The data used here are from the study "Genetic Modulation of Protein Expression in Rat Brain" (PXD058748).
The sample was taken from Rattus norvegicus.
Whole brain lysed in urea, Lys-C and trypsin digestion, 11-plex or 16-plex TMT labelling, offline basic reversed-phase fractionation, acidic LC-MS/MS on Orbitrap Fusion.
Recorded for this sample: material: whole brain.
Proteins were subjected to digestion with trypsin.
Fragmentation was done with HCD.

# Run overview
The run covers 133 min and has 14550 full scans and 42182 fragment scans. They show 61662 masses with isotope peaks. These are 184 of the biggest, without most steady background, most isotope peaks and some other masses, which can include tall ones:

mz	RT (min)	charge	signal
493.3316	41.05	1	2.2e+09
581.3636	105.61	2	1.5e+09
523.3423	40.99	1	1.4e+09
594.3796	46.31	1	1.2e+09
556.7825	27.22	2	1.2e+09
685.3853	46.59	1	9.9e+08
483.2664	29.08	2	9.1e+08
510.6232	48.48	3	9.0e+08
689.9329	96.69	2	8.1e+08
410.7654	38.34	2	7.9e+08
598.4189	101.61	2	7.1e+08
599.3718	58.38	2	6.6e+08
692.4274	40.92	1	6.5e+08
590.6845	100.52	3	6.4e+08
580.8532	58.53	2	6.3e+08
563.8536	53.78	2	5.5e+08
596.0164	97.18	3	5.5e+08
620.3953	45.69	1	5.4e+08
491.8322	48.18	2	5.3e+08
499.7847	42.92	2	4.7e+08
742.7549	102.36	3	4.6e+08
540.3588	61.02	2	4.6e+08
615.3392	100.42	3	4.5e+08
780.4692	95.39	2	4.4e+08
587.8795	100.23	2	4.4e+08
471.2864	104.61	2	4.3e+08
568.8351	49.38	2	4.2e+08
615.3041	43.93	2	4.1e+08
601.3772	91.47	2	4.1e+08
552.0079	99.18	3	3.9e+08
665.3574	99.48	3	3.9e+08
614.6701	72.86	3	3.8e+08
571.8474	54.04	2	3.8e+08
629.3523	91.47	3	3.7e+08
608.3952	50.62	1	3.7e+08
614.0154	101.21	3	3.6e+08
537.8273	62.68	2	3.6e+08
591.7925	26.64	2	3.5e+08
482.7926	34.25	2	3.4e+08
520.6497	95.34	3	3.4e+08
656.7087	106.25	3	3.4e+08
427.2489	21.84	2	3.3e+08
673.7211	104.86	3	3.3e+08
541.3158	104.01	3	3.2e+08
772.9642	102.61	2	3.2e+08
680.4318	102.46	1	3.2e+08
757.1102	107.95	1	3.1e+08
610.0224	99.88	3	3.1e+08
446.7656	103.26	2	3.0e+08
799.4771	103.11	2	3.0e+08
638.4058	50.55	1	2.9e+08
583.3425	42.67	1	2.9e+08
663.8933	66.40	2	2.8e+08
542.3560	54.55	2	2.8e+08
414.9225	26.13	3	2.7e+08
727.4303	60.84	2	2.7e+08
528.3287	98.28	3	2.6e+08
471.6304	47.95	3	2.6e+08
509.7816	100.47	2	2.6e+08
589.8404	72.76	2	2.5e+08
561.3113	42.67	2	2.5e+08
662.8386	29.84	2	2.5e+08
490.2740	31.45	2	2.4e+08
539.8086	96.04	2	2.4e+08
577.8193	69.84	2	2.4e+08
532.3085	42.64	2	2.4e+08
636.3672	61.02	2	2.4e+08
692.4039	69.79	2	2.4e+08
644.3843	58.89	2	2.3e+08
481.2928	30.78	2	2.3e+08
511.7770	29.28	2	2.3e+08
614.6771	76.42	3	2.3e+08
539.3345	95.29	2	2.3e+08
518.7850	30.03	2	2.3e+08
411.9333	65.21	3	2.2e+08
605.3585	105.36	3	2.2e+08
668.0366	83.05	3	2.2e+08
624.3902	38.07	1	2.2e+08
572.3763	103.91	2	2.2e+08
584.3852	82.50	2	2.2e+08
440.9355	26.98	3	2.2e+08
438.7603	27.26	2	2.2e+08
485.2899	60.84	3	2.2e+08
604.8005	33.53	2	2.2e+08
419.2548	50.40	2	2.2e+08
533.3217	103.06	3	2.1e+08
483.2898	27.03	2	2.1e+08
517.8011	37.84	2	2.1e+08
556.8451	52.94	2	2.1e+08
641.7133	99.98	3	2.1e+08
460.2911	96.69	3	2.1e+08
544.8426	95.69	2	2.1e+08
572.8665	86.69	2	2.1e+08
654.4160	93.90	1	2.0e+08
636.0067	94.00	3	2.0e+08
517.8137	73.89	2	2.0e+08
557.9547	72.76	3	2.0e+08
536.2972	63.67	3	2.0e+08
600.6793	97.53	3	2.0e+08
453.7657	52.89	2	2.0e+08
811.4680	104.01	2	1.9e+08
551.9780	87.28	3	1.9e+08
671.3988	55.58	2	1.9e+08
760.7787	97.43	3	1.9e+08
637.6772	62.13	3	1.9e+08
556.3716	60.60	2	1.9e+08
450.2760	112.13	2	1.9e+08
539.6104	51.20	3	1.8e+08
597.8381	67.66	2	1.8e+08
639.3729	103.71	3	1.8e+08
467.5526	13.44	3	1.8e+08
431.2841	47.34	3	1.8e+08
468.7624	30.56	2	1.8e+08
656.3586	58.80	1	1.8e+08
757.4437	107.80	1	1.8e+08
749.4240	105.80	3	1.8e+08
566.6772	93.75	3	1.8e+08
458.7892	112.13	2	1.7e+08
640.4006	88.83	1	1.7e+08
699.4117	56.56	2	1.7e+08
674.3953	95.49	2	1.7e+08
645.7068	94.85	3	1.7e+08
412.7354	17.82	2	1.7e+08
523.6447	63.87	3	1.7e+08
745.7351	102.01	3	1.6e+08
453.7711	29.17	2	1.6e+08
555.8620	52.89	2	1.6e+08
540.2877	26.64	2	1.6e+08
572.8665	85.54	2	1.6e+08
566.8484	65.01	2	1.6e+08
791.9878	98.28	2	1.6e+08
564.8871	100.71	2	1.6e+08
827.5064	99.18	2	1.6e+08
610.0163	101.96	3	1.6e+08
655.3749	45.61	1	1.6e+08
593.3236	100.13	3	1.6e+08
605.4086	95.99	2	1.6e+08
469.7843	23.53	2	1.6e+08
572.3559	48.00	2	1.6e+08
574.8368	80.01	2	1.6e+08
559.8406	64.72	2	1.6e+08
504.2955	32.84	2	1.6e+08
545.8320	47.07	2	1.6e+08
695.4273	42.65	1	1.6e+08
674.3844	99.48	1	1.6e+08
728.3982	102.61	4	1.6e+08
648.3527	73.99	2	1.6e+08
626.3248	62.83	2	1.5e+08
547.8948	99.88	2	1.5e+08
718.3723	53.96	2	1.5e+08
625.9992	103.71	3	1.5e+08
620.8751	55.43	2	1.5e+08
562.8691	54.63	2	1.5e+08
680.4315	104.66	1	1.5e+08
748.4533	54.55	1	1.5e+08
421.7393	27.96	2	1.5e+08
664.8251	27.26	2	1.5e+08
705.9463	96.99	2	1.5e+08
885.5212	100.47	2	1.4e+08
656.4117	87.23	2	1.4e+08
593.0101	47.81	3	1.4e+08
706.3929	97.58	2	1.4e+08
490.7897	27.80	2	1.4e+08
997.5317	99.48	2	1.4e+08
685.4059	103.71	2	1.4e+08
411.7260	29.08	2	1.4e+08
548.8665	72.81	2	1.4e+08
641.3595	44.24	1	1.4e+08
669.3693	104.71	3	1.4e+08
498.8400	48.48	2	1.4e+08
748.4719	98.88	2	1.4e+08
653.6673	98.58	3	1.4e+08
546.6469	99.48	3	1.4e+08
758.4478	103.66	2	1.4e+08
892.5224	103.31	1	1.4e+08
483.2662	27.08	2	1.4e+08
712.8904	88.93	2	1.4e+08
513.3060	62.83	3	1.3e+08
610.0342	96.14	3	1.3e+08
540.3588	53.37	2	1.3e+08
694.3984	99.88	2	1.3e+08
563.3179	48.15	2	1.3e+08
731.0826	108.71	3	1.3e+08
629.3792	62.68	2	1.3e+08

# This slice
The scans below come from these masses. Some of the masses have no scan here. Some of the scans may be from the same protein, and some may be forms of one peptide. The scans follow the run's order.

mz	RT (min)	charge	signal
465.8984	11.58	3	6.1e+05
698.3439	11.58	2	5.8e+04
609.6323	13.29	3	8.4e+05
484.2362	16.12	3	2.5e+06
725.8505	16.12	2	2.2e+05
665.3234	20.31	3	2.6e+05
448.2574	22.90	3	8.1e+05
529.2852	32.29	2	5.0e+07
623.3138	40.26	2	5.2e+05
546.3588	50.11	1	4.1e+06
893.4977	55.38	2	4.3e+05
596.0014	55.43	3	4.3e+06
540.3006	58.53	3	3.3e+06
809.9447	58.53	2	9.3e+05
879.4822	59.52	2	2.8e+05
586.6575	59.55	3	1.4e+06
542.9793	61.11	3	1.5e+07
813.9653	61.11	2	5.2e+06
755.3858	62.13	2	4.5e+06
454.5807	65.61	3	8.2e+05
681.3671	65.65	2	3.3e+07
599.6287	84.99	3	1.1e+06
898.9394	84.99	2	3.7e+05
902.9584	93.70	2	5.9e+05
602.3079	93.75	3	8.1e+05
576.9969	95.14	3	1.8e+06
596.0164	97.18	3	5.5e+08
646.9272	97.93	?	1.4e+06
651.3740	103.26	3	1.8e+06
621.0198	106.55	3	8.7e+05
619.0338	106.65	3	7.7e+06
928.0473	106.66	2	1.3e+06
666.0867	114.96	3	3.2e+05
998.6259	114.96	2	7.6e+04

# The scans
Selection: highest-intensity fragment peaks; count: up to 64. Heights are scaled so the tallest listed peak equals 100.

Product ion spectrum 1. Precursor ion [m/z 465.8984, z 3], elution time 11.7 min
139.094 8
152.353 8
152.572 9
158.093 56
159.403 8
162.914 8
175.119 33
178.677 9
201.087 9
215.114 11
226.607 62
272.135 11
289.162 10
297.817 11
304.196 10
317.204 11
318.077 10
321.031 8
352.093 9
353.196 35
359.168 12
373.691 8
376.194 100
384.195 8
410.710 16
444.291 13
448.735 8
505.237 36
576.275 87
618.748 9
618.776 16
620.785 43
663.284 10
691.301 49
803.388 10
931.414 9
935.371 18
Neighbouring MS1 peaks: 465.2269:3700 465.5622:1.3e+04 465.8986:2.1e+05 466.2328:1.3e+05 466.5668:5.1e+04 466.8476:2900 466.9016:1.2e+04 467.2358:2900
Labelled peaks:
* 376.194 = y4
* 576.275 = y6
* 158.093 = y1-NH3
* 691.301 = y7
* 505.237 = y5
* 353.196 = b3++
* 175.119 = y1
* 935.371 = y9
* 410.710 = b4++
* 359.168 = y4-NH3
* 215.114 = y2-NH3
* 272.135 = y3-NH3
* 803.388 = b4-NH3
* 289.162 = y3
* 201.087 = int AE
Putative peptide: [TMTpro]-REDDAESGGR
Estimated probability: 99%
Could also be: nothing close
Source protein: Band 4.1-like protein 1 (Epb41l1, Q9WTP0)

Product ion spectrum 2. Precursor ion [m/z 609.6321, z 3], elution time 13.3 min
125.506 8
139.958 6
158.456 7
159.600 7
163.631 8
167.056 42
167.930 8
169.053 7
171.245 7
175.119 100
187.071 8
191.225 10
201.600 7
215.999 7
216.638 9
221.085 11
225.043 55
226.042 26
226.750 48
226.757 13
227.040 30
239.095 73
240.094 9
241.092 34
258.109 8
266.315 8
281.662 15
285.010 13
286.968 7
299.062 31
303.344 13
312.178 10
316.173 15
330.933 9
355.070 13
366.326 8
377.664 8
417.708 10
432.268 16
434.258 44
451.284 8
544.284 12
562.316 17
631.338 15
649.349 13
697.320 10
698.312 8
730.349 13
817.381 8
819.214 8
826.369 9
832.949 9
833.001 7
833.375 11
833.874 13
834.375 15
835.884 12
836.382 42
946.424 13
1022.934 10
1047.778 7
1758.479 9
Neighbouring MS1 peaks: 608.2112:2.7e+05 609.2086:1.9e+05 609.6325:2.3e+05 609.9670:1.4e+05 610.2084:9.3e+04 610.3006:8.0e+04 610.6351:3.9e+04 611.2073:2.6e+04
Labelled peaks:
* 175.119 = y1
* 434.258 = b1
* 562.316 = b2
* 432.268 = y3
* 631.338 = b3-H2O
* 730.349 = y6-NH3
* 649.349 = b3
* 946.424 = y8-NH3
* 544.284 = y4-NH3
* 697.320 = y12++
* 417.708 = y7++
* 216.638 = y3++
* 817.381 = y7-NH3
Putative peptide: [TMTpro]-EQSSQESGEETRR
Estimated probability: 99%
Could also be: nothing close
Source protein: Secretogranin-1 (Chgb, O35314)

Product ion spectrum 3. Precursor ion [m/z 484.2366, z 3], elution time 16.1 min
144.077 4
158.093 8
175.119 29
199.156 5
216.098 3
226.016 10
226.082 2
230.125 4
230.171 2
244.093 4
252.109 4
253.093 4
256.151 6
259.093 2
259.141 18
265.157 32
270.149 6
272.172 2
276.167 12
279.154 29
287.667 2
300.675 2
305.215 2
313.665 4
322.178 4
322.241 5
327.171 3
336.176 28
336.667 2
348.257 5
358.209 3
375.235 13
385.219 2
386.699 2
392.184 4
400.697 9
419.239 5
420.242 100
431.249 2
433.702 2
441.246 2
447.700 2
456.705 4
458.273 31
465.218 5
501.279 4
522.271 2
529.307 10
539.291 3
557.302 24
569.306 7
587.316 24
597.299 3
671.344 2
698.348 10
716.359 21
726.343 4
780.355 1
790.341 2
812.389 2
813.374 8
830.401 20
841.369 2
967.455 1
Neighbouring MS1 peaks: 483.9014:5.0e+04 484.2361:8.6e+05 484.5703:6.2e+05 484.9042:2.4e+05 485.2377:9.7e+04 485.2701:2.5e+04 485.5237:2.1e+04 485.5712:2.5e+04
Labelled peaks:
* 420.242 = b1
* 458.273 = y4-CH4SO
* 175.119 = y1
* 279.154 = b2++
* 336.176 = b3++
* 587.316 = y5-CH4SO
* 557.302 = b2
* 716.359 = y6-CH4SO
* 830.401 = y7-CH4SO
* 259.141 = y2-NH3
* 375.235 = y3
* 276.167 = y2
* 529.307 = a2
* 400.697 = b4++
* 158.093 = y1-NH3
* 270.149 = b2-H2O++
* 465.218 = b5++
* 252.109 = int HN
* 392.184 = b4-NH3++
* 456.705 = b5-NH3++
* 244.093 = int NE
* 539.291 = b2-H2O
* 358.209 = y3-NH3
* 216.098 = int NE-CO
* 327.171 = b3-H2O++
* 522.271 = y4
* 305.215 = intact tag
* 447.700 = y7++
* 226.082 = int NE-H2O
* 671.344 = b3
* 259.093 = int EE
* 967.455 = y8-CH4SO
* 780.355 = y6
Putative peptide: [TMTpro]-DHNEEM[Oxidation]VTR
Estimated probability: 99%
Could also be: nothing close
Source protein: Secretogranin-1 (Chgb, O35314)

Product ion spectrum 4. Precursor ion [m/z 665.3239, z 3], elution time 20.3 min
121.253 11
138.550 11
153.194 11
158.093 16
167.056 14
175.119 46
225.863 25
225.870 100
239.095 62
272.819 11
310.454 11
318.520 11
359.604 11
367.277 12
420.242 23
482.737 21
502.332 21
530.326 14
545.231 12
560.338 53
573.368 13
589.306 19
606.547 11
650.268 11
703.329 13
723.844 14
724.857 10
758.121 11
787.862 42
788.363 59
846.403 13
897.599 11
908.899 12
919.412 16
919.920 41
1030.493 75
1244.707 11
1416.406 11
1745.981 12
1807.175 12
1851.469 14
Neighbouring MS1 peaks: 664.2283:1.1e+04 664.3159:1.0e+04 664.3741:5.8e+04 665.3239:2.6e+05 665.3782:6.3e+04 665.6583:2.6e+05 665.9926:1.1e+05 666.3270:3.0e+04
Labelled peaks:
* 1030.493 = y10
* 788.363 = y15++ iso1
* 175.119 = y1
* 787.862 = y15++
* 420.242 = b1
* 482.737 = b6++
* 589.306 = y6
* 158.093 = y1-NH3
* 703.329 = b10++
* 846.403 = y8
Putative peptide: [TMTpro]-DEGSRDPSQEAGTQGR
Estimated probability: 90%
Could also be: nothing close
Source protein: Opioid growth factor receptor (Ogfr, Q9QXY4)

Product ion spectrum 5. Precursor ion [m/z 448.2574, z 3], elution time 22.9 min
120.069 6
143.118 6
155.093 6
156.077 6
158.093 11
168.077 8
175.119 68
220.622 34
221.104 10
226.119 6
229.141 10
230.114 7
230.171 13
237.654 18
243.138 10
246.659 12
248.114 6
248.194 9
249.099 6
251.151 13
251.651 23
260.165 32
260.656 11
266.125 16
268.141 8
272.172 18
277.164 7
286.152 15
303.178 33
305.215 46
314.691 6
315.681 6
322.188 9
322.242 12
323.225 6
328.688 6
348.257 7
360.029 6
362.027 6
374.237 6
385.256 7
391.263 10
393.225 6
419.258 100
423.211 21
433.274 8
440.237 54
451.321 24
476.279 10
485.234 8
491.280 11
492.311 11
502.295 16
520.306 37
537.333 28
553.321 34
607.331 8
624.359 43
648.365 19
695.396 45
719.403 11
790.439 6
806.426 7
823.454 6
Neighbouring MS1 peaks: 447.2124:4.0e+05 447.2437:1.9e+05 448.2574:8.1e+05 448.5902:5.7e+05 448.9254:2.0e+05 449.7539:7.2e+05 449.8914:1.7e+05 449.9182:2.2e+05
Labelled peaks:
* 419.258 = b1
* 175.119 = y1
* 440.237 = y3
* 305.215 = intact tag
* 695.396 = y6
* 624.359 = y5
* 520.306 = b2
* 553.321 = y4
* 220.622 = y3++
* 303.178 = y2
* 423.211 = y3-NH3
* 648.365 = b3
* 266.125 = int HQ
* 502.295 = b2-H2O
* 286.152 = y2-NH3
* 251.151 = int LH
* 719.403 = b4
* 158.093 = y1-NH3
* 492.311 = a2
* 391.263 = a1
* 322.188 = int ALH
* 607.331 = y5-NH3
* 806.426 = y7-NH3
* 230.114 = int TQ
* 277.164 = y4++
* 790.439 = b5
* 393.225 = int AALH
* 823.454 = y7
Putative peptide: [TMTpro]-NTQAALHQR
Estimated probability: 99%
Could also be: nothing close
Source protein: Early endosome antigen 1 (Eea1, A0A8I6AIN6)

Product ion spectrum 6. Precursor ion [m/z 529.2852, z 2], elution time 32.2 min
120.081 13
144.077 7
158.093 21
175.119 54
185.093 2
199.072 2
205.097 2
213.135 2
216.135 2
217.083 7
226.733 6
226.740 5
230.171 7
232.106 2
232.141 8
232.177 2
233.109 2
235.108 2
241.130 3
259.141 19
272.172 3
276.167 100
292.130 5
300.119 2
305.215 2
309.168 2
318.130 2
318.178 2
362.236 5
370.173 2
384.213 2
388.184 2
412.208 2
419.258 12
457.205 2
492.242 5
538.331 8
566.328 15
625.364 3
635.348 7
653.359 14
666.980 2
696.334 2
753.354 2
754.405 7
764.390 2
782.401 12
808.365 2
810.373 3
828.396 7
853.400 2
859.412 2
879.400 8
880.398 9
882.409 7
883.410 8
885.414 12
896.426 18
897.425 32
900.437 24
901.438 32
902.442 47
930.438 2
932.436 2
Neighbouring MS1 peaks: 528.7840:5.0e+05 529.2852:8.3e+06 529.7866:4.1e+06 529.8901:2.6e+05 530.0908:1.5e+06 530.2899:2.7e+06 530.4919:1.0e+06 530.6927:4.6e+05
Labelled peaks:
* 276.167 = y2
* 175.119 = y1
* 158.093 = y1-NH3
* 259.141 = y2-NH3
* 566.328 = b3
* 653.359 = b4
* 120.081 = F immonium
* 782.401 = b5
* 419.258 = b2
* 538.331 = a3
* 754.405 = a5
* 635.348 = b4-H2O
* 217.083 = int SE
* 362.236 = b1
* 292.130 = int GFS
* 492.242 = y4
* 625.364 = a4
* 205.097 = int GF
* 388.184 = y3-NH3
* 235.108 = int FS
* 300.119 = int SET-H2O
* 199.072 = int SE-H2O
* 696.334 = y6
* 305.215 = intact tag
* 318.130 = int SET
* 764.390 = b5-H2O
Putative peptide: [TMTpro]-GGFSETR
Estimated probability: 99%
Could also be: nothing close
Source protein: Band 4.1-like protein 1 (Epb41l1, Q9WTP0)

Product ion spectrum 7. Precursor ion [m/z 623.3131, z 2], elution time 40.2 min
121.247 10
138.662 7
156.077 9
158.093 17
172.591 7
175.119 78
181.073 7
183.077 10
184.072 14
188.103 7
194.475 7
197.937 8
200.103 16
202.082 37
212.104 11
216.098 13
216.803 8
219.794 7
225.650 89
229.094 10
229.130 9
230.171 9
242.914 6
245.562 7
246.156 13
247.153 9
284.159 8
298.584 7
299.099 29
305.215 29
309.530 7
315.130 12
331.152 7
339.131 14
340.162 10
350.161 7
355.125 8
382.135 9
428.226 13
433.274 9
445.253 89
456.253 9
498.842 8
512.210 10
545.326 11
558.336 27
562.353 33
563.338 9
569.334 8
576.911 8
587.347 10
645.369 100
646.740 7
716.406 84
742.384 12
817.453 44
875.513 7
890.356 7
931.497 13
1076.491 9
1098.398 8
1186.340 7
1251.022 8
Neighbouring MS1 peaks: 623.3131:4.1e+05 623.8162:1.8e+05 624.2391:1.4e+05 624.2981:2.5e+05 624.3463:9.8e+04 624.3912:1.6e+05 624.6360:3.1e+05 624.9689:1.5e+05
Labelled peaks:
* 645.369 = y6
* 445.253 = y4
* 716.406 = y7
* 175.119 = y1
* 817.453 = y8
* 202.082 = int SN
* 558.336 = y5
* 158.093 = y1-NH3
* 200.103 = int AQ
* 184.072 = int SN-H2O
* 931.497 = y9
* 216.098 = int NT
* 428.226 = y4-NH3
* 246.156 = y2
* 315.130 = b3
* 183.077 = b2-H2O
* 512.210 = b5-H2O
* 229.094 = int NN
* 229.130 = y2-NH3
* 188.103 = int NT-CO
Putative peptide: [Acetyl]-ASNNTASIAQAR
Estimated probability: 99%
Could also be: nothing close
Source protein: Guanine nucleotide-binding protein subunit gamma (A0A9X9ZA26)

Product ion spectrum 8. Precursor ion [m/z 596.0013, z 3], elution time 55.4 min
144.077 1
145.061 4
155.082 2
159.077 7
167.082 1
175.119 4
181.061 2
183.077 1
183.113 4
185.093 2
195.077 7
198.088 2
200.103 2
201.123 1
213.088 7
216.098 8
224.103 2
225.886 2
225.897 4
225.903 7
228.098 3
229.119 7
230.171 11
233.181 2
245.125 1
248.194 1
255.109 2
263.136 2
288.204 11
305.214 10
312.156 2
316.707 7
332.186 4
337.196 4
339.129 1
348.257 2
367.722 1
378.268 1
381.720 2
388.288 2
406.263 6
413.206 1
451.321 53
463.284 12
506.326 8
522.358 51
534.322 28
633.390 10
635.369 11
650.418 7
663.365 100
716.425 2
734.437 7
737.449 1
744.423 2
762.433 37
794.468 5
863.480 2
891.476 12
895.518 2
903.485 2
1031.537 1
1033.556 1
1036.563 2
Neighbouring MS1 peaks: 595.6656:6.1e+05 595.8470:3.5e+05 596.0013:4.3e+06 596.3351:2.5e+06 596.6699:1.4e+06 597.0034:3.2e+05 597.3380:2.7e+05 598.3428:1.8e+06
Labelled peaks:
* 663.365 = b4
* 451.321 = y1
* 522.358 = y2
* 762.433 = b5
* 534.322 = b3
* 463.284 = b2
* 891.476 = b6
* 635.369 = a4
* 305.214 = intact tag
* 633.390 = y3-NH3
* 506.326 = a3
* 216.098 = int SQ
* 159.077 = int TG
* 734.437 = a5
* 229.119 = int EV
* 650.418 = y3
* 406.263 = b1
* 794.468 = y5
* 145.061 = int GS
* 200.103 = int QA
* 744.423 = b5-H2O
* 863.480 = a6
* 895.518 = y6
* 198.088 = int SQ-H2O
* 737.449 = y4
* 1031.537 = b8-H2O
* 378.268 = a1
* 201.123 = int EV-CO
Putative peptide: [TMTpro]-TGAEVETGSQAK[TMTpro]
Estimated probability: 99%
Could also be: nothing close
Source protein: G protein-coupled receptor associated sorting protein 2 (Gprasp2, D4A542)

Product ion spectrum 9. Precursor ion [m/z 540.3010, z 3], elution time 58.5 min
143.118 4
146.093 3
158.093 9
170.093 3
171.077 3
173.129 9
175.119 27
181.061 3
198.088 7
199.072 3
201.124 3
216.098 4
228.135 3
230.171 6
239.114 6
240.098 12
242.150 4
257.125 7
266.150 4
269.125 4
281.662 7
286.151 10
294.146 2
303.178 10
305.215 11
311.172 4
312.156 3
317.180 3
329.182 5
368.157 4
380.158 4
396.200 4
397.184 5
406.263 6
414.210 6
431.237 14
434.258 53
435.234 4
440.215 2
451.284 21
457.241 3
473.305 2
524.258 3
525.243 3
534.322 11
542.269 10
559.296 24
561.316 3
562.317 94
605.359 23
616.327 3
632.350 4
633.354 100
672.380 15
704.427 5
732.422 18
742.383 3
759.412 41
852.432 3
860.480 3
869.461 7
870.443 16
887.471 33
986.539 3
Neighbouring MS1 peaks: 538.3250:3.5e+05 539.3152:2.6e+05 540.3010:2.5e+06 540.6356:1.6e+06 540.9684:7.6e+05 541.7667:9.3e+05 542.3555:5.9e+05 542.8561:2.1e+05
Labelled peaks:
* 633.354 = b3
* 562.317 = b2
* 434.258 = b1
* 759.412 = y6
* 887.471 = y7
* 175.119 = y1
* 559.296 = y4
* 605.359 = a3
* 732.422 = b4
* 870.443 = y7-NH3
* 672.380 = y5
* 431.237 = y3
* 305.215 = intact tag
* 534.322 = a2
* 542.269 = y4-NH3
* 303.178 = y2
* 286.151 = y2-NH3
* 173.129 = int SL-CO
* 158.093 = y1-NH3
* 257.125 = int QQ
* 869.461 = y7-H2O
* 198.088 = int QS-H2O
* 406.263 = a1
* 414.210 = y3-NH3
* 704.427 = a4
* 329.182 = int QSL
* 242.150 = int LQ
* 435.234 = y7-H2O++
* 311.172 = int QSL-H2O
* 216.098 = int QS
* 616.327 = b3-NH3
* 228.135 = int VQ
* 742.383 = y6-NH3
* 201.124 = int SL
* 986.539 = y8
* 860.480 = b5
* 457.241 = int QSLQ
Putative peptide: [TMTpro]-EQAVQSLQQQR
Estimated probability: 99%
Could also be: nothing close
Source protein: Early endosome antigen 1 (Eea1, A0A8I6AIN6)

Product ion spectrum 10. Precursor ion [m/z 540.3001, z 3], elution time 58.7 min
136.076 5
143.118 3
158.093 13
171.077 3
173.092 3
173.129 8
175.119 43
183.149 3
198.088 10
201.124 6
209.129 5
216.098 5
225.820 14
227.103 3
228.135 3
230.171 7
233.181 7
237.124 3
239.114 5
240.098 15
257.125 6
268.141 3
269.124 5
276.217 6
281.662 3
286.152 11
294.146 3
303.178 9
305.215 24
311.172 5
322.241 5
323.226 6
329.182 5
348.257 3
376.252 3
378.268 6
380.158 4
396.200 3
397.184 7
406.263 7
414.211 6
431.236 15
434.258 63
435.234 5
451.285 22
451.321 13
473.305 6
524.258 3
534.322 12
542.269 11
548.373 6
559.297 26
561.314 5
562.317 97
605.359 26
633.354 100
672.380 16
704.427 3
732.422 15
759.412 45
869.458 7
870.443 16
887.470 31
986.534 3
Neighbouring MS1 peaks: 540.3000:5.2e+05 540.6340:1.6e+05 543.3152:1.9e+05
Same precursor as scan 9 and at about the same time. The peaks in common include scan 9's y1, y2, y3, y4, y5, y6, y7 and y8.
Labelled peaks:
* 633.354 = b3
* 562.317 = b2
* 434.258 = b1
* 759.412 = y6
* 175.119 = y1
* 887.470 = y7
* 605.359 = a3
* 559.297 = y4
* 305.215 = intact tag
* 870.443 = y7-NH3
* 672.380 = y5
* 732.422 = b4
* 431.236 = y3
* 158.093 = y1-NH3
* 534.322 = a2
* 286.152 = y2-NH3
* 542.269 = y4-NH3
* 198.088 = int QS-H2O
* 303.178 = y2
* 173.129 = int SL-CO
* 869.458 = y7-H2O
* 406.263 = a1
* 257.125 = int QQ
* 201.124 = int SL
* 414.211 = y3-NH3
* 329.182 = int QSL
* 311.172 = int QSL-H2O
* 216.098 = int QS
* 435.234 = y7-H2O++
* 986.534 = y8
* 704.427 = a4
* 228.135 = int VQ
Putative peptide: [TMTpro]-EQAVQSLQQQR
Estimated probability: 99%
Could also be: nothing close
Source protein: Early endosome antigen 1 (Eea1, A0A8I6AIN6)

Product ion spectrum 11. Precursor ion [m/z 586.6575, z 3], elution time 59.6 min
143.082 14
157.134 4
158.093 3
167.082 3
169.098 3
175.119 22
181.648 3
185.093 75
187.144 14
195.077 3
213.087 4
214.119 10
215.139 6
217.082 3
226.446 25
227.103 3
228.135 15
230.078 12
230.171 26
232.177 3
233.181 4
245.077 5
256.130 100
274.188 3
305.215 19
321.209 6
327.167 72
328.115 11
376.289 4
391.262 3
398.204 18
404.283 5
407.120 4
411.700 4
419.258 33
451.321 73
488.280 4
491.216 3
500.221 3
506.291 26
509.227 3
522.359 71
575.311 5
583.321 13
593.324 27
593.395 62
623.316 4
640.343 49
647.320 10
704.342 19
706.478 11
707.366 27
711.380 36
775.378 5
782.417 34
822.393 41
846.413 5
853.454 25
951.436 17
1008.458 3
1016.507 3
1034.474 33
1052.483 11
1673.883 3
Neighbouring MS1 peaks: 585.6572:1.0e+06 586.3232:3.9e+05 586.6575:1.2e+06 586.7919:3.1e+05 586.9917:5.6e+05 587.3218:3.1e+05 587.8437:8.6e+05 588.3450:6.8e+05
Labelled peaks:
* 451.321 = y1
* 522.359 = y2
* 593.395 = y3
* 822.393 = b5
* 419.258 = b1
* 1034.474 = b7-H2O
* 593.324 = b3
* 707.366 = b4
* 506.291 = b2
* 305.215 = intact tag
* 951.436 = b6
* 583.321 = y8++
* 706.478 = y4
* 1052.483 = b7
* 575.311 = b3-H2O
* 488.280 = b2-H2O
* 391.262 = a1
Putative peptide: [TMTpro]-NSSNDETIAAK[TMTpro]
Estimated probability: 99%
Could also be: nothing close
Source protein: Small G protein signaling modulator 3 (Sgsm3, Q6P6R7)

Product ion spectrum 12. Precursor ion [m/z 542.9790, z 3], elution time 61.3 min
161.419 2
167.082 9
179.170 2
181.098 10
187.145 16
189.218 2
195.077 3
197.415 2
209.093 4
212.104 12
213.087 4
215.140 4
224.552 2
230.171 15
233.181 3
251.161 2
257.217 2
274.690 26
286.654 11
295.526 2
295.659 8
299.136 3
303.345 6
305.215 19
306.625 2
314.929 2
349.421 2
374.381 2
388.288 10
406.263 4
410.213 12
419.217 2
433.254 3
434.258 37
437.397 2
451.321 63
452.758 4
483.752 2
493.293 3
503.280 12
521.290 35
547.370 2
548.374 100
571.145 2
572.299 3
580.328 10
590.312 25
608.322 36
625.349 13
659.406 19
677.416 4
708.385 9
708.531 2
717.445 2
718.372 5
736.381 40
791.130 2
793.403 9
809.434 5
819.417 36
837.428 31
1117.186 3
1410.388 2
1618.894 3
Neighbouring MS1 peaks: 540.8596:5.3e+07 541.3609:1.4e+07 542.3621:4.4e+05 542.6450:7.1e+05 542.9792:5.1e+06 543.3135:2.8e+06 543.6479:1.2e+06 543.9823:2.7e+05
Labelled peaks:
* 548.374 = y2
* 451.321 = y1
* 736.381 = b4
* 434.258 = b1
* 819.417 = b5-H2O
* 608.322 = b3
* 521.290 = b2
* 837.428 = b5
* 274.690 = y2++
* 590.312 = b3-H2O
* 659.406 = y3-H2O
* 305.215 = intact tag
* 187.145 = int TI-CO
* 503.280 = b2-H2O
* 580.328 = a3
* 708.385 = a4
* 809.434 = a5
* 718.372 = b4-H2O
* 215.140 = int TI
* 406.263 = a1
* 677.416 = y3
* 493.293 = a2
Putative peptide: [TMTpro]-ESSQTIEPK[TMTpro]
Estimated probability: 99%
Could also be: nothing close
Source protein: Synaptojanin-1 (Synj1, Q62910)

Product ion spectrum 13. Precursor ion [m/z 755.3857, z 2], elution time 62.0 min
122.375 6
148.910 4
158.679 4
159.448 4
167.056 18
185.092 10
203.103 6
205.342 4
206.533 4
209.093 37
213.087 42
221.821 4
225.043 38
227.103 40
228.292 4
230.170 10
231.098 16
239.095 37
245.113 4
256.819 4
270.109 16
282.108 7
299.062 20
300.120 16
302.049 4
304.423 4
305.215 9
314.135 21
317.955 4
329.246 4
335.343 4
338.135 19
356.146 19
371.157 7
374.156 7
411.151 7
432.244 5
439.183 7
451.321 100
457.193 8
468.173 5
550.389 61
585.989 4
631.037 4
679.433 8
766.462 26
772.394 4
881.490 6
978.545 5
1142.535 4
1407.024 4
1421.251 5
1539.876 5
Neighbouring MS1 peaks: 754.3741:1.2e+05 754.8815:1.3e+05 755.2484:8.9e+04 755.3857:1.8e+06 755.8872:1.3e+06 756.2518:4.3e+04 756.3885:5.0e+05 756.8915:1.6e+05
Labelled peaks:
* 451.321 = y1
* 550.389 = y2
* 227.103 = b2-H2O
* 766.462 = y4
* 356.146 = b3-H2O
* 270.109 = int GPD
* 300.120 = int PDS
* 305.215 = intact tag
* 679.433 = y3
* 457.193 = b4-H2O
* 371.157 = int TGPD
* 374.156 = b3
* 282.108 = int PDS-H2O
* 881.490 = y5
* 978.545 = y6
* 432.244 = y5-H2O++
* 245.113 = b2
Putative peptide: [Acetyl]-TTETGPDSEVK[TMTpro]
Estimated probability: 99%
Could also be: nothing close
Source protein: Band 4.1-like protein 1 (Epb41l1, Q9WTP0)

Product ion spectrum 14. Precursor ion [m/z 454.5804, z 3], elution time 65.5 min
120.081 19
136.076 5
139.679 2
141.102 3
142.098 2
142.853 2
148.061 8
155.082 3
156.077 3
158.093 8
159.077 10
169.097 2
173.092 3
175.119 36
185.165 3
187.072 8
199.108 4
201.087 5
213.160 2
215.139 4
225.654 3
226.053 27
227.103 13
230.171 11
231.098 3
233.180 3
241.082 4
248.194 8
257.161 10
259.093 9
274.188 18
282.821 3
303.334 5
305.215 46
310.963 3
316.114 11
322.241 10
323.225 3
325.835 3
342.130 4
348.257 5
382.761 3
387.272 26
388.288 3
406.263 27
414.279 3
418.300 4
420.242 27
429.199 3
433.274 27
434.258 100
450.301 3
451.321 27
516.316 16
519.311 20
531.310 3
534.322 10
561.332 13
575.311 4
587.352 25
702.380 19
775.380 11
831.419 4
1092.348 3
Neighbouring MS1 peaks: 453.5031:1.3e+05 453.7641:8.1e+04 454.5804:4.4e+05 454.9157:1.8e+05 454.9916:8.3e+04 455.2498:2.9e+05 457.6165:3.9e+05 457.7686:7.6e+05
Labelled peaks:
* 434.258 = b1
* 305.215 = intact tag
* 175.119 = y1
* 406.263 = a1
* 387.272 = y3
* 587.352 = y5
* 702.380 = y6
* 274.188 = y2
* 516.316 = y4
* 227.103 = int PE
* 316.114 = int EDA
* 775.380 = b4
* 159.077 = int DA-CO
* 257.161 = y2-NH3
* 158.093 = y1-NH3
* 187.072 = int DA
* 201.087 = int AE
* 342.130 = int PED
* 199.108 = int PE-CO
* 831.419 = y7
* 531.310 = b2
* 185.165 = int LV-CO
* 429.199 = int DAEL
* 173.092 = int AE-CO
* 213.160 = int LV
Putative peptide: [TMTpro]-EPEDAELVR
Estimated probability: 99%
Could also be: nothing close
Source protein: A-kinase anchor protein 7 isoforms delta and gamma (Akap7, Q6JP77)

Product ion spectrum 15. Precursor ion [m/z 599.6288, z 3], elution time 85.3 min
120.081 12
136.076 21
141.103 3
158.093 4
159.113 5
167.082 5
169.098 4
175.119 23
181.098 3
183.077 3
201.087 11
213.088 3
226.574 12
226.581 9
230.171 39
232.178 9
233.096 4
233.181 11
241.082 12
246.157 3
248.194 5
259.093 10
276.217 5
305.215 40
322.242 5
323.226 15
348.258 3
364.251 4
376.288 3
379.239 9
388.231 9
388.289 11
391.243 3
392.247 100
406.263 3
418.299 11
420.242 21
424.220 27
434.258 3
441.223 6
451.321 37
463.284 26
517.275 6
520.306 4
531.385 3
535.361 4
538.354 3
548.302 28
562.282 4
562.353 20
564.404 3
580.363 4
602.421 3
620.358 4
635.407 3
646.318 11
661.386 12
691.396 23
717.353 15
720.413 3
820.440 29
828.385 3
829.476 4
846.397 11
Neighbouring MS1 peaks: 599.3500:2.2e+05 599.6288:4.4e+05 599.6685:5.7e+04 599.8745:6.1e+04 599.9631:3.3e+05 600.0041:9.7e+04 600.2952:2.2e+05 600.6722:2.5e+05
Labelled peaks:
* 392.247 = b1
* 305.215 = intact tag
* 820.440 = b5
* 463.284 = b2
* 175.119 = y1
* 691.396 = b4
* 562.353 = b3
* 717.353 = y7
* 846.397 = y8
* 646.318 = y6
* 388.231 = y4
* 517.275 = y5
* 364.251 = a1
* 158.093 = y1-NH3
* 828.385 = y8-H2O
* 246.157 = y2
Putative peptide: [TMTpro]-SAVEEMEAEEAAAR
Estimated probability: 99%
Could also be: nothing close
Source protein: Dickkopf WNT signaling pathway inhibitor 3 (Dkk3, A0ABK0L6Y5)

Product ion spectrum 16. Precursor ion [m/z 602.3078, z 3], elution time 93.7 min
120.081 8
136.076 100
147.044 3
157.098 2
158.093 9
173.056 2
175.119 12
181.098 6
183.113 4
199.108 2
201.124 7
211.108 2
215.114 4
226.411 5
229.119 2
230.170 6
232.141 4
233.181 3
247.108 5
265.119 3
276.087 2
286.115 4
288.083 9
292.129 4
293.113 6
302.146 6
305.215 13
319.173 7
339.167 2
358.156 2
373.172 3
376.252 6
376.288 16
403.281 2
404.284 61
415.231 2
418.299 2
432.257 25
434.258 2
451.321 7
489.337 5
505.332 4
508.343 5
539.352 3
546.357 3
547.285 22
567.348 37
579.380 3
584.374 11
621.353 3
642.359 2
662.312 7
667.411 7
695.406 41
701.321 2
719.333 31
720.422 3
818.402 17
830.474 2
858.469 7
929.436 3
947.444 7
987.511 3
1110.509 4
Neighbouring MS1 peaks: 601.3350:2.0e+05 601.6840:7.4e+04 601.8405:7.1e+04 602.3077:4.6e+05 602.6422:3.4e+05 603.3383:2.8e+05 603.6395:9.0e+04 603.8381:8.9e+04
Labelled peaks:
* 136.076 = Y immonium
* 404.284 = b1
* 695.406 = b3
* 567.348 = b2
* 719.333 = y7
* 432.257 = y4
* 547.285 = y5
* 818.402 = y8
* 376.288 = a1
* 305.215 = intact tag
* 175.119 = y1
* 288.083 = int GDD
* 158.093 = y1-NH3
* 319.173 = y3
* 947.444 = y9
* 667.411 = a3
* 858.469 = b4
* 201.124 = int LS
* 662.312 = y6
* 302.146 = y3-NH3
* 293.113 = int YE
* 232.141 = y2
* 292.129 = int YQ
* 1110.509 = y10
* 215.114 = y2-NH3
* 183.113 = int LS-H2O
* 265.119 = int YE-CO
* 987.511 = b5
* 929.436 = y9-H2O
* 539.352 = a2
* 373.172 = int DLSG
* 830.474 = a4
* 229.119 = int EV
* 173.056 = int GD
* 157.098 = int VG
* 211.108 = int EV-H2O
* 701.321 = y12++
* 415.231 = y4-NH3
Putative peptide: [TMTpro]-VYQYEVGDDLSGR
Estimated probability: 99%
Could also be: nothing close
Source protein: Spectrin alpha chain, non-erythrocytic 1 (C9EH87)

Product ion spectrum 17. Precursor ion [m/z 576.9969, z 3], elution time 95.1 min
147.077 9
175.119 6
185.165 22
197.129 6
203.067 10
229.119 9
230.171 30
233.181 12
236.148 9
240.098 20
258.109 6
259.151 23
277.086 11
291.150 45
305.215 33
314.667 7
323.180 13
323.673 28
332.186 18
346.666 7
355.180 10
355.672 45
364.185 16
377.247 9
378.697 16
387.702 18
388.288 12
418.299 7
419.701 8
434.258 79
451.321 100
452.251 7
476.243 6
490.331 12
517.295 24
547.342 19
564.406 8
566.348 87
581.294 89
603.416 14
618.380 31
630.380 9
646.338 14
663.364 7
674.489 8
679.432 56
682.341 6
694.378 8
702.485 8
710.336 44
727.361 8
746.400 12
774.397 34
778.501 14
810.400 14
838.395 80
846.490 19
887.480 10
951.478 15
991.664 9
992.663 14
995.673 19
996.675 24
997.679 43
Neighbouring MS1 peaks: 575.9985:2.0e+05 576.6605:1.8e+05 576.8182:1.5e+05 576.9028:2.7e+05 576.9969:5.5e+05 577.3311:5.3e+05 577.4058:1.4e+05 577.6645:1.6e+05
Labelled peaks:
* 451.321 = y1
* 581.294 = b2
* 566.348 = y2
* 838.395 = b4
* 434.258 = b1
* 679.432 = y3
* 710.336 = b3
* 774.397 = b4-CH4SO
* 305.215 = intact tag
* 517.295 = b2-CH4SO
* 240.098 = int EQ-H2O
* 951.478 = b5
* 646.338 = b3-CH4SO
* 810.400 = a4
* 778.501 = y4
* 277.086 = int M[Oxidation]E
* 887.480 = b5-CH4SO
* 229.119 = int LD
* 682.341 = a3
* 258.109 = int EQ
Putative peptide: [TMTpro]-EM[Oxidation]EQLVLDK[TMTpro]
Estimated probability: 99%
Could also be: nothing close
Source protein: Synapse-associated protein 1 (Syap1, A6K2N4)

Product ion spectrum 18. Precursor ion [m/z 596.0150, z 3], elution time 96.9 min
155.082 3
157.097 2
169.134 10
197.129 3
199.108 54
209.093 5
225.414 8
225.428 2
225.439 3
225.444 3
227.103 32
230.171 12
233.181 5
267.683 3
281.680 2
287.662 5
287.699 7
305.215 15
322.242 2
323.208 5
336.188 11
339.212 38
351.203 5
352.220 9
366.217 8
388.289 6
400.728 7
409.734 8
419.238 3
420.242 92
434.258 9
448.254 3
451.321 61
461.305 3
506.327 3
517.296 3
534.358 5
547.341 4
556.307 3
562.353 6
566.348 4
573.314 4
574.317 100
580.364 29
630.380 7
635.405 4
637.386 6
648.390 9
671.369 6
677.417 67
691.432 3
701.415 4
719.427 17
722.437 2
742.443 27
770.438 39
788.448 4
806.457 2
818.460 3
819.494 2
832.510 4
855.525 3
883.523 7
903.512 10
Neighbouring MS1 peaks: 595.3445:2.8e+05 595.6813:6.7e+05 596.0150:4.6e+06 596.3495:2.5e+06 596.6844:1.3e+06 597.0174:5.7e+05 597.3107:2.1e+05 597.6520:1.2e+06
Labelled peaks:
* 574.317 = b3
* 420.242 = b1
* 677.417 = y3
* 451.321 = y1
* 199.108 = int PE-CO
* 770.438 = b5
* 339.212 = y3++
* 227.103 = int PE
* 580.364 = y2
* 742.443 = a5
* 305.215 = intact tag
* 903.512 = y5
* 169.134 = int PV-CO
* 883.523 = b6
* 562.353 = y2-H2O
* 671.369 = b4
* 351.203 = int PGPV
* 209.093 = int PE-H2O
* 788.448 = y4-H2O
* 155.082 = int PG
* 197.129 = int PV
* 556.307 = b3-H2O
* 855.525 = a6
* 517.296 = b2
* 806.457 = y4
* 281.680 = y2-H2O++
Putative peptide: [TMTpro]-DPGPVIPEPEK[TMTpro]
Estimated probability: 99%
Could also be: nothing close
Source protein: Microtubule-associated protein 6 (Map6, Q63560)

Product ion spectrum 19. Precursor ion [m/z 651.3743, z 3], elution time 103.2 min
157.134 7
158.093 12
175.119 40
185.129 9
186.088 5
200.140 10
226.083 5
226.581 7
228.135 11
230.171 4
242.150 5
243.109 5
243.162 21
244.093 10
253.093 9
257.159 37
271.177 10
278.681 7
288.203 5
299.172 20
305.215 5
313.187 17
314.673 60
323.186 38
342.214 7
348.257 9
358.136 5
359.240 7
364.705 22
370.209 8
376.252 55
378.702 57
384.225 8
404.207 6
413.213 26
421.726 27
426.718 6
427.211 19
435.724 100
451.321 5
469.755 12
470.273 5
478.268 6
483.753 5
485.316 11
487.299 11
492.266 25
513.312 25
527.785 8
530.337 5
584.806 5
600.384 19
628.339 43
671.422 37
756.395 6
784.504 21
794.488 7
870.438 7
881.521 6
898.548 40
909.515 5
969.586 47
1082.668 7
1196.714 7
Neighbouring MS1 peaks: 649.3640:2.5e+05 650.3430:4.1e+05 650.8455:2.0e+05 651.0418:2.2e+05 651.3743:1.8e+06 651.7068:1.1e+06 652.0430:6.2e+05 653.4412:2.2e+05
Labelled peaks:
* 435.724 = b5++
* 314.673 = b3++
* 378.702 = b4++
* 376.252 = b1
* 969.586 = y9
* 628.339 = b3
* 175.119 = y1
* 898.548 = y8
* 671.422 = y6
* 257.159 = b2++
* 413.213 = int NLAN
* 513.312 = b2
* 492.266 = b6++
* 784.504 = y7
* 299.172 = int NLA
* 427.211 = b5-NH3++
* 600.384 = y5
* 313.187 = int ALQ
* 158.093 = y1-NH3
* 487.299 = y4
* 228.135 = int NL
* 485.316 = a2
* 200.140 = int NL-CO
* 271.177 = y2-NH3
* 244.093 = int DQ
* 185.129 = int LA
* 348.257 = a1
* 253.093 = int HD
* 370.209 = int ANLA
* 527.785 = b7++
* 384.225 = int ALQA
* 157.134 = int LA-CO
* 1082.668 = y10
* 1196.714 = y11
* 342.214 = y3-NH3
* 359.240 = y3
* 870.438 = b5
* 426.718 = b5-H2O++
* 756.395 = b4
* 881.521 = y8-NH3
* 305.215 = intact tag
* 186.088 = int AN
* 243.109 = int QN
* 288.203 = y2
* 242.150 = int LQ
* 483.753 = b6-NH3++
* 358.136 = int DQN
* 470.273 = y4-NH3
* 584.806 = b8++
Putative peptide: [TMTpro]-AHDQNLANLALQALR
Estimated probability: 99%
Could also be: nothing close
Source protein: Gap junction gamma-2 protein (Gjc2, Q80XF7)

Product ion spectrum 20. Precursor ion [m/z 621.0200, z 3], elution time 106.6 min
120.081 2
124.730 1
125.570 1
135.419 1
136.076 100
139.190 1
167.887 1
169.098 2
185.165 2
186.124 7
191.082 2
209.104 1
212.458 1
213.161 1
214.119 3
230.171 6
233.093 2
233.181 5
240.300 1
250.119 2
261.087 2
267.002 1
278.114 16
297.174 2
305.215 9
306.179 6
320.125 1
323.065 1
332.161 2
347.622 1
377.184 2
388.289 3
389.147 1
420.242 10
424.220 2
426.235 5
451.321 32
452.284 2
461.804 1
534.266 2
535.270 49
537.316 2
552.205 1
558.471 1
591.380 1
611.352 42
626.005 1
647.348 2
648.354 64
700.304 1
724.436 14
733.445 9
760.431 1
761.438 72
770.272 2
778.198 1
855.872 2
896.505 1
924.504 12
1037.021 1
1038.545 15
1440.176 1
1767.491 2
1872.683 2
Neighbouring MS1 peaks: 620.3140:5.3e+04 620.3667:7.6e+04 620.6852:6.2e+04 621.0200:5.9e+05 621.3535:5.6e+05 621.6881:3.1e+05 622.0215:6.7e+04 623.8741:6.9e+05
Labelled peaks:
* 136.076 = Y immonium
* 761.438 = b4
* 648.354 = b3
* 535.270 = b2
* 611.352 = y2
* 451.321 = y1
* 278.114 = int YN
* 1038.545 = b6
* 724.436 = y3
* 924.504 = b5
* 420.242 = b1
* 305.215 = intact tag
* 733.445 = a4
* 186.124 = int NV-CO
* 306.179 = y2++
* 214.119 = int NV
* 185.165 = int VI-CO
* 377.184 = int YNV
* 250.119 = int YN-CO
* 896.505 = a5
* 213.161 = int VI
Putative peptide: [TMTpro]-DDLLYNVIC[Carbamidomethyl]K[TMTpro]
Estimated probability: 99%
Could also be: nothing close
Source protein: a variant or close relative of receptor protein-tyrosine kinase (Ephb2, F1MAJ0)

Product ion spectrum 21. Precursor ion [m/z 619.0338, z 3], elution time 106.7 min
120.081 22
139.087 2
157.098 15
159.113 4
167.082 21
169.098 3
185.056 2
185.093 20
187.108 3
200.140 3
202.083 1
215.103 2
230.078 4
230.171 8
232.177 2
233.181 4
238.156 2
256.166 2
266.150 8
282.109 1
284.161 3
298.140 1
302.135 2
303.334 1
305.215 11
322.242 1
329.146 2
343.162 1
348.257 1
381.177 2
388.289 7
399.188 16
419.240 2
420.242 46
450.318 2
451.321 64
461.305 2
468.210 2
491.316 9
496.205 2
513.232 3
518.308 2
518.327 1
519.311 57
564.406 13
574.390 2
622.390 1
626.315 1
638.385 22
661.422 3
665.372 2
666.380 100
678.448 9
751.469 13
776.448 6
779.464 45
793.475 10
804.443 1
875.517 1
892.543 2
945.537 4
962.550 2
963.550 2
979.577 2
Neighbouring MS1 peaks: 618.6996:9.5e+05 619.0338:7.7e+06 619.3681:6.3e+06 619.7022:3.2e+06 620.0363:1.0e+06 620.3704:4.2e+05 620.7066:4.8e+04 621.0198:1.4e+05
Labelled peaks:
* 666.380 = b3
* 451.321 = y1
* 519.311 = b2
* 420.242 = b1
* 779.464 = b4
* 638.385 = a3
* 120.081 = F immonium
* 167.082 = int PS-H2O
* 185.093 = int PS
* 399.188 = int PSVD
* 157.098 = int PS-CO
* 751.469 = a4
* 564.406 = y2
* 305.215 = intact tag
* 793.475 = y4
* 678.448 = y3
* 491.316 = a2
* 266.150 = int PSV-H2O
* 776.448 = y4-NH3
* 230.078 = int DN
* 159.113 = int SV-CO
* 945.537 = b6-H2O
* 187.108 = int SV
* 513.232 = int PSVDN
* 284.161 = int PSV
* 661.422 = y3-NH3
* 169.098 = int SV-H2O
* 963.550 = b6
* 979.577 = y6
* 329.146 = int VDN
* 302.135 = int SVD
* 892.543 = y5
* 215.103 = int VD
* 962.550 = y6-NH3
* 626.315 = int PSVDNL
* 875.517 = y5-NH3
* 343.162 = int DNL
* 202.083 = int DN-CO
Putative peptide: [TMTpro]-DVFLPSVDNLK[TMTpro]
Estimated probability: 99%
Could also be: nothing close
Source protein: Lectin, mannose-binding 2-like (Lman2l, A0A8I6G604)

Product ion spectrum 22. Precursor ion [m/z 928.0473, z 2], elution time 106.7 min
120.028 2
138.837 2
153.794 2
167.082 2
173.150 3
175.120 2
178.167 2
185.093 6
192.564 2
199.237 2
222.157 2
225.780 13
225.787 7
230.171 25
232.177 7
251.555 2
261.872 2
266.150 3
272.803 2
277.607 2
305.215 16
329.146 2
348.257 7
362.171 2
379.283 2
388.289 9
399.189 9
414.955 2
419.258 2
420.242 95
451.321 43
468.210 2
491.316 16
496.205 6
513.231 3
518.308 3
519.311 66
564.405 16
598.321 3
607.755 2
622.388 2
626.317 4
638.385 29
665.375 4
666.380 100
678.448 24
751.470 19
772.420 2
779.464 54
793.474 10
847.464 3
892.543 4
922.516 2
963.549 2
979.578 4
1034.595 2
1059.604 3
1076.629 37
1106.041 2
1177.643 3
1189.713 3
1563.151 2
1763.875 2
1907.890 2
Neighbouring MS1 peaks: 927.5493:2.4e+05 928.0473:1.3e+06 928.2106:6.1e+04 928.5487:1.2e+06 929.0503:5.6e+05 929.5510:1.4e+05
Same neutral mass as scan 21, at another charge and at about the same time. Recurring here: that scan's b4, b6, y1, y2, y3, y4, y5 and y6.
Labelled peaks:
* 666.380 = b3
* 420.242 = b1
* 519.311 = b2
* 779.464 = b4
* 451.321 = y1
* 1076.629 = y7
* 638.385 = a3
* 678.448 = y3
* 751.470 = a4
* 305.215 = intact tag
* 491.316 = a2
* 564.405 = y2
* 793.474 = y4
* 399.189 = int PSVD
* 185.093 = int PS
* 892.543 = y5
* 626.317 = int PSVDNL
* 979.578 = y6
* 1059.604 = y7-NH3
* 1189.713 = y8
* 513.231 = int PSVDN
* 1177.643 = b8
* 167.082 = int PS-H2O
* 963.549 = b6
* 329.146 = int VDN
Putative peptide: [TMTpro]-DVFLPSVDNLK[TMTpro]
Estimated probability: 99%
Could also be: nothing close
Source protein: Lectin, mannose-binding 2-like (Lman2l, A0A8I6G604)

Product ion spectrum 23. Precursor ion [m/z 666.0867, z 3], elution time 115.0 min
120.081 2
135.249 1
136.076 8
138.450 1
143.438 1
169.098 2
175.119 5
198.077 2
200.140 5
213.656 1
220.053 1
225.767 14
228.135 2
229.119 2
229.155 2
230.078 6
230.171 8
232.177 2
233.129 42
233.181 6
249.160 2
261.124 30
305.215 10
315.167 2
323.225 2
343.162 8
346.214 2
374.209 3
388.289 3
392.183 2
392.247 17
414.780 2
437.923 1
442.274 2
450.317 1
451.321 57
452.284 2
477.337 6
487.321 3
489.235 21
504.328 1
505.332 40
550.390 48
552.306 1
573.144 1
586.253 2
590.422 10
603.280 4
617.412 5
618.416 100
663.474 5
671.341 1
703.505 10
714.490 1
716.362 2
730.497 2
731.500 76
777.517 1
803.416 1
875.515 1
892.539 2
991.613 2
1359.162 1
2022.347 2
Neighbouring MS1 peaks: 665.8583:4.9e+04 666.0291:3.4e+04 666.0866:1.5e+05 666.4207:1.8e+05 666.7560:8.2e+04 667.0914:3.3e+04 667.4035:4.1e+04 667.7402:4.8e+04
Labelled peaks:
* 618.416 = b3
* 731.500 = b4
* 451.321 = y1
* 550.390 = y2
* 233.129 = int PY-CO
* 505.332 = b2
* 261.124 = int PY
* 489.235 = int PYLD
* 392.247 = b1
* 590.422 = a3
* 305.215 = intact tag
* 703.505 = a4
* 136.076 = Y immonium
* 343.162 = int LDN
* 477.337 = a2
* 230.078 = int DN
* 200.140 = int NL-CO
* 663.474 = y3
* 603.280 = int PYLDN
* 374.209 = int IPY
* 487.321 = b2-H2O
* 229.119 = int LD
* 228.135 = int NL
* 392.183 = int YLD
* 991.613 = b6
* 892.539 = y5
* 716.362 = int PYLDNL
* 777.517 = y4
* 875.515 = y5-NH3
Putative peptide: [TMTpro]-SLLIPYLDNLVK[TMTpro]
Estimated probability: 99%
Could also be: nothing close
Source protein: Importin 5 (Ipo5, A0ABK0LAL4)

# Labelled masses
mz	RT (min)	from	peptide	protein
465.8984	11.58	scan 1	[TMTpro]-REDDAESGGR	Epb41l1
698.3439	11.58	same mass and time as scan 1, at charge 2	[TMTpro]-REDDAESGGR	Epb41l1
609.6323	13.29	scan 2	[TMTpro]-EQSSQESGEETRR	Chgb
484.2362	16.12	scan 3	[TMTpro]-DHNEEM[Oxidation]VTR	Chgb
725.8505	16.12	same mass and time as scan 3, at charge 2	[TMTpro]-DHNEEM[Oxidation]VTR	Chgb
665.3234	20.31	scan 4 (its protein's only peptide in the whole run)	[TMTpro]-DEGSRDPSQEAGTQGR	Ogfr (rests on one peptide)
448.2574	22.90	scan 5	[TMTpro]-NTQAALHQR	Eea1
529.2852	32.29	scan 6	[TMTpro]-GGFSETR	Epb41l1
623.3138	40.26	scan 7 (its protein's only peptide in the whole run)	[Acetyl]-ASNNTASIAQAR	Guanine nucleotide-binding protein subunit gamma (A0A9X9ZA26) (rests on one peptide)
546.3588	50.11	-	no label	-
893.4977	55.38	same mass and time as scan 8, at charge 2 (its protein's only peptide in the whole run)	[TMTpro]-TGAEVETGSQAK[TMTpro]	Gprasp2 (rests on one peptide)
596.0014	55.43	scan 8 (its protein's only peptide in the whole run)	[TMTpro]-TGAEVETGSQAK[TMTpro]	Gprasp2 (rests on one peptide)
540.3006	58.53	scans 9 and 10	[TMTpro]-EQAVQSLQQQR	Eea1
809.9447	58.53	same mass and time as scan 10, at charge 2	[TMTpro]-EQAVQSLQQQR	Eea1
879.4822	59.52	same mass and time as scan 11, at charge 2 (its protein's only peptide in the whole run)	[TMTpro]-NSSNDETIAAK[TMTpro]	Sgsm3 (rests on one peptide)
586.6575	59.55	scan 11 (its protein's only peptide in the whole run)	[TMTpro]-NSSNDETIAAK[TMTpro]	Sgsm3 (rests on one peptide)
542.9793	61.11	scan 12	[TMTpro]-ESSQTIEPK[TMTpro]	Synj1
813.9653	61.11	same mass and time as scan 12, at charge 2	[TMTpro]-ESSQTIEPK[TMTpro]	Synj1
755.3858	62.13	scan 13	[Acetyl]-TTETGPDSEVK[TMTpro]	Epb41l1
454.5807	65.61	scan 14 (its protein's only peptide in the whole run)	[TMTpro]-EPEDAELVR	Akap7 (rests on one peptide)
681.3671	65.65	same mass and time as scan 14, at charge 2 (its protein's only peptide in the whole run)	[TMTpro]-EPEDAELVR	Akap7 (rests on one peptide)
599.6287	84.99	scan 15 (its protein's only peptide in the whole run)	[TMTpro]-SAVEEMEAEEAAAR	Dkk3 (rests on one peptide)
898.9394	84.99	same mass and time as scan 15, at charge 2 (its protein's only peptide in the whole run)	[TMTpro]-SAVEEMEAEEAAAR	Dkk3 (rests on one peptide)
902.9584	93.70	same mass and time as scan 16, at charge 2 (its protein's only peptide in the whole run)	[TMTpro]-VYQYEVGDDLSGR	Spectrin alpha chain, non-erythrocytic 1 (C9EH87) (rests on one peptide)
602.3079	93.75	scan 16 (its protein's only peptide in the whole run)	[TMTpro]-VYQYEVGDDLSGR	Spectrin alpha chain, non-erythrocytic 1 (C9EH87) (rests on one peptide)
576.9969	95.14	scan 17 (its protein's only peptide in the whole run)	[TMTpro]-EM[Oxidation]EQLVLDK[TMTpro]	Syap1 (rests on one peptide)
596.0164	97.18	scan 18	[TMTpro]-DPGPVIPEPEK[TMTpro]	Map6
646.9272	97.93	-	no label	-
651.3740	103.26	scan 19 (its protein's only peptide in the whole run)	[TMTpro]-AHDQNLANLALQALR	Gjc2 (rests on one peptide)
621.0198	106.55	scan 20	[TMTpro]-DDLLYNVIC[Carbamidomethyl]K[TMTpro]	a variant or close relative of Ephb2
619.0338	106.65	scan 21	[TMTpro]-DVFLPSVDNLK[TMTpro]	Lman2l
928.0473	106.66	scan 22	[TMTpro]-DVFLPSVDNLK[TMTpro]	Lman2l
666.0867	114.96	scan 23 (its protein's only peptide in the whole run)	[TMTpro]-SLLIPYLDNLVK[TMTpro]	Ipo5 (rests on one peptide)
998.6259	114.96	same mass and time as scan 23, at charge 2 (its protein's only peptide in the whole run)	[TMTpro]-SLLIPYLDNLVK[TMTpro]	Ipo5 (rests on one peptide)

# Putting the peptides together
- Scans 1, 6 and 13: 3 peptides of Band 4.1-like protein 1 (Epb41l1, Q9WTP0). These scans cover residues 2-12, 455-464 and 815-821 of its 879 residues.
- Scans 2 and 3: 2 peptides of Secretogranin-1 (Chgb, O35314). These scans cover residues 27-35 and 230-242 of its 675 residues.
- Scans 5, 9 and 10: 2 peptides of Early endosome antigen 1 (Eea1, A0A8I6AIN6). These scans cover residues 481-489 and 894-904 of its 1558 residues.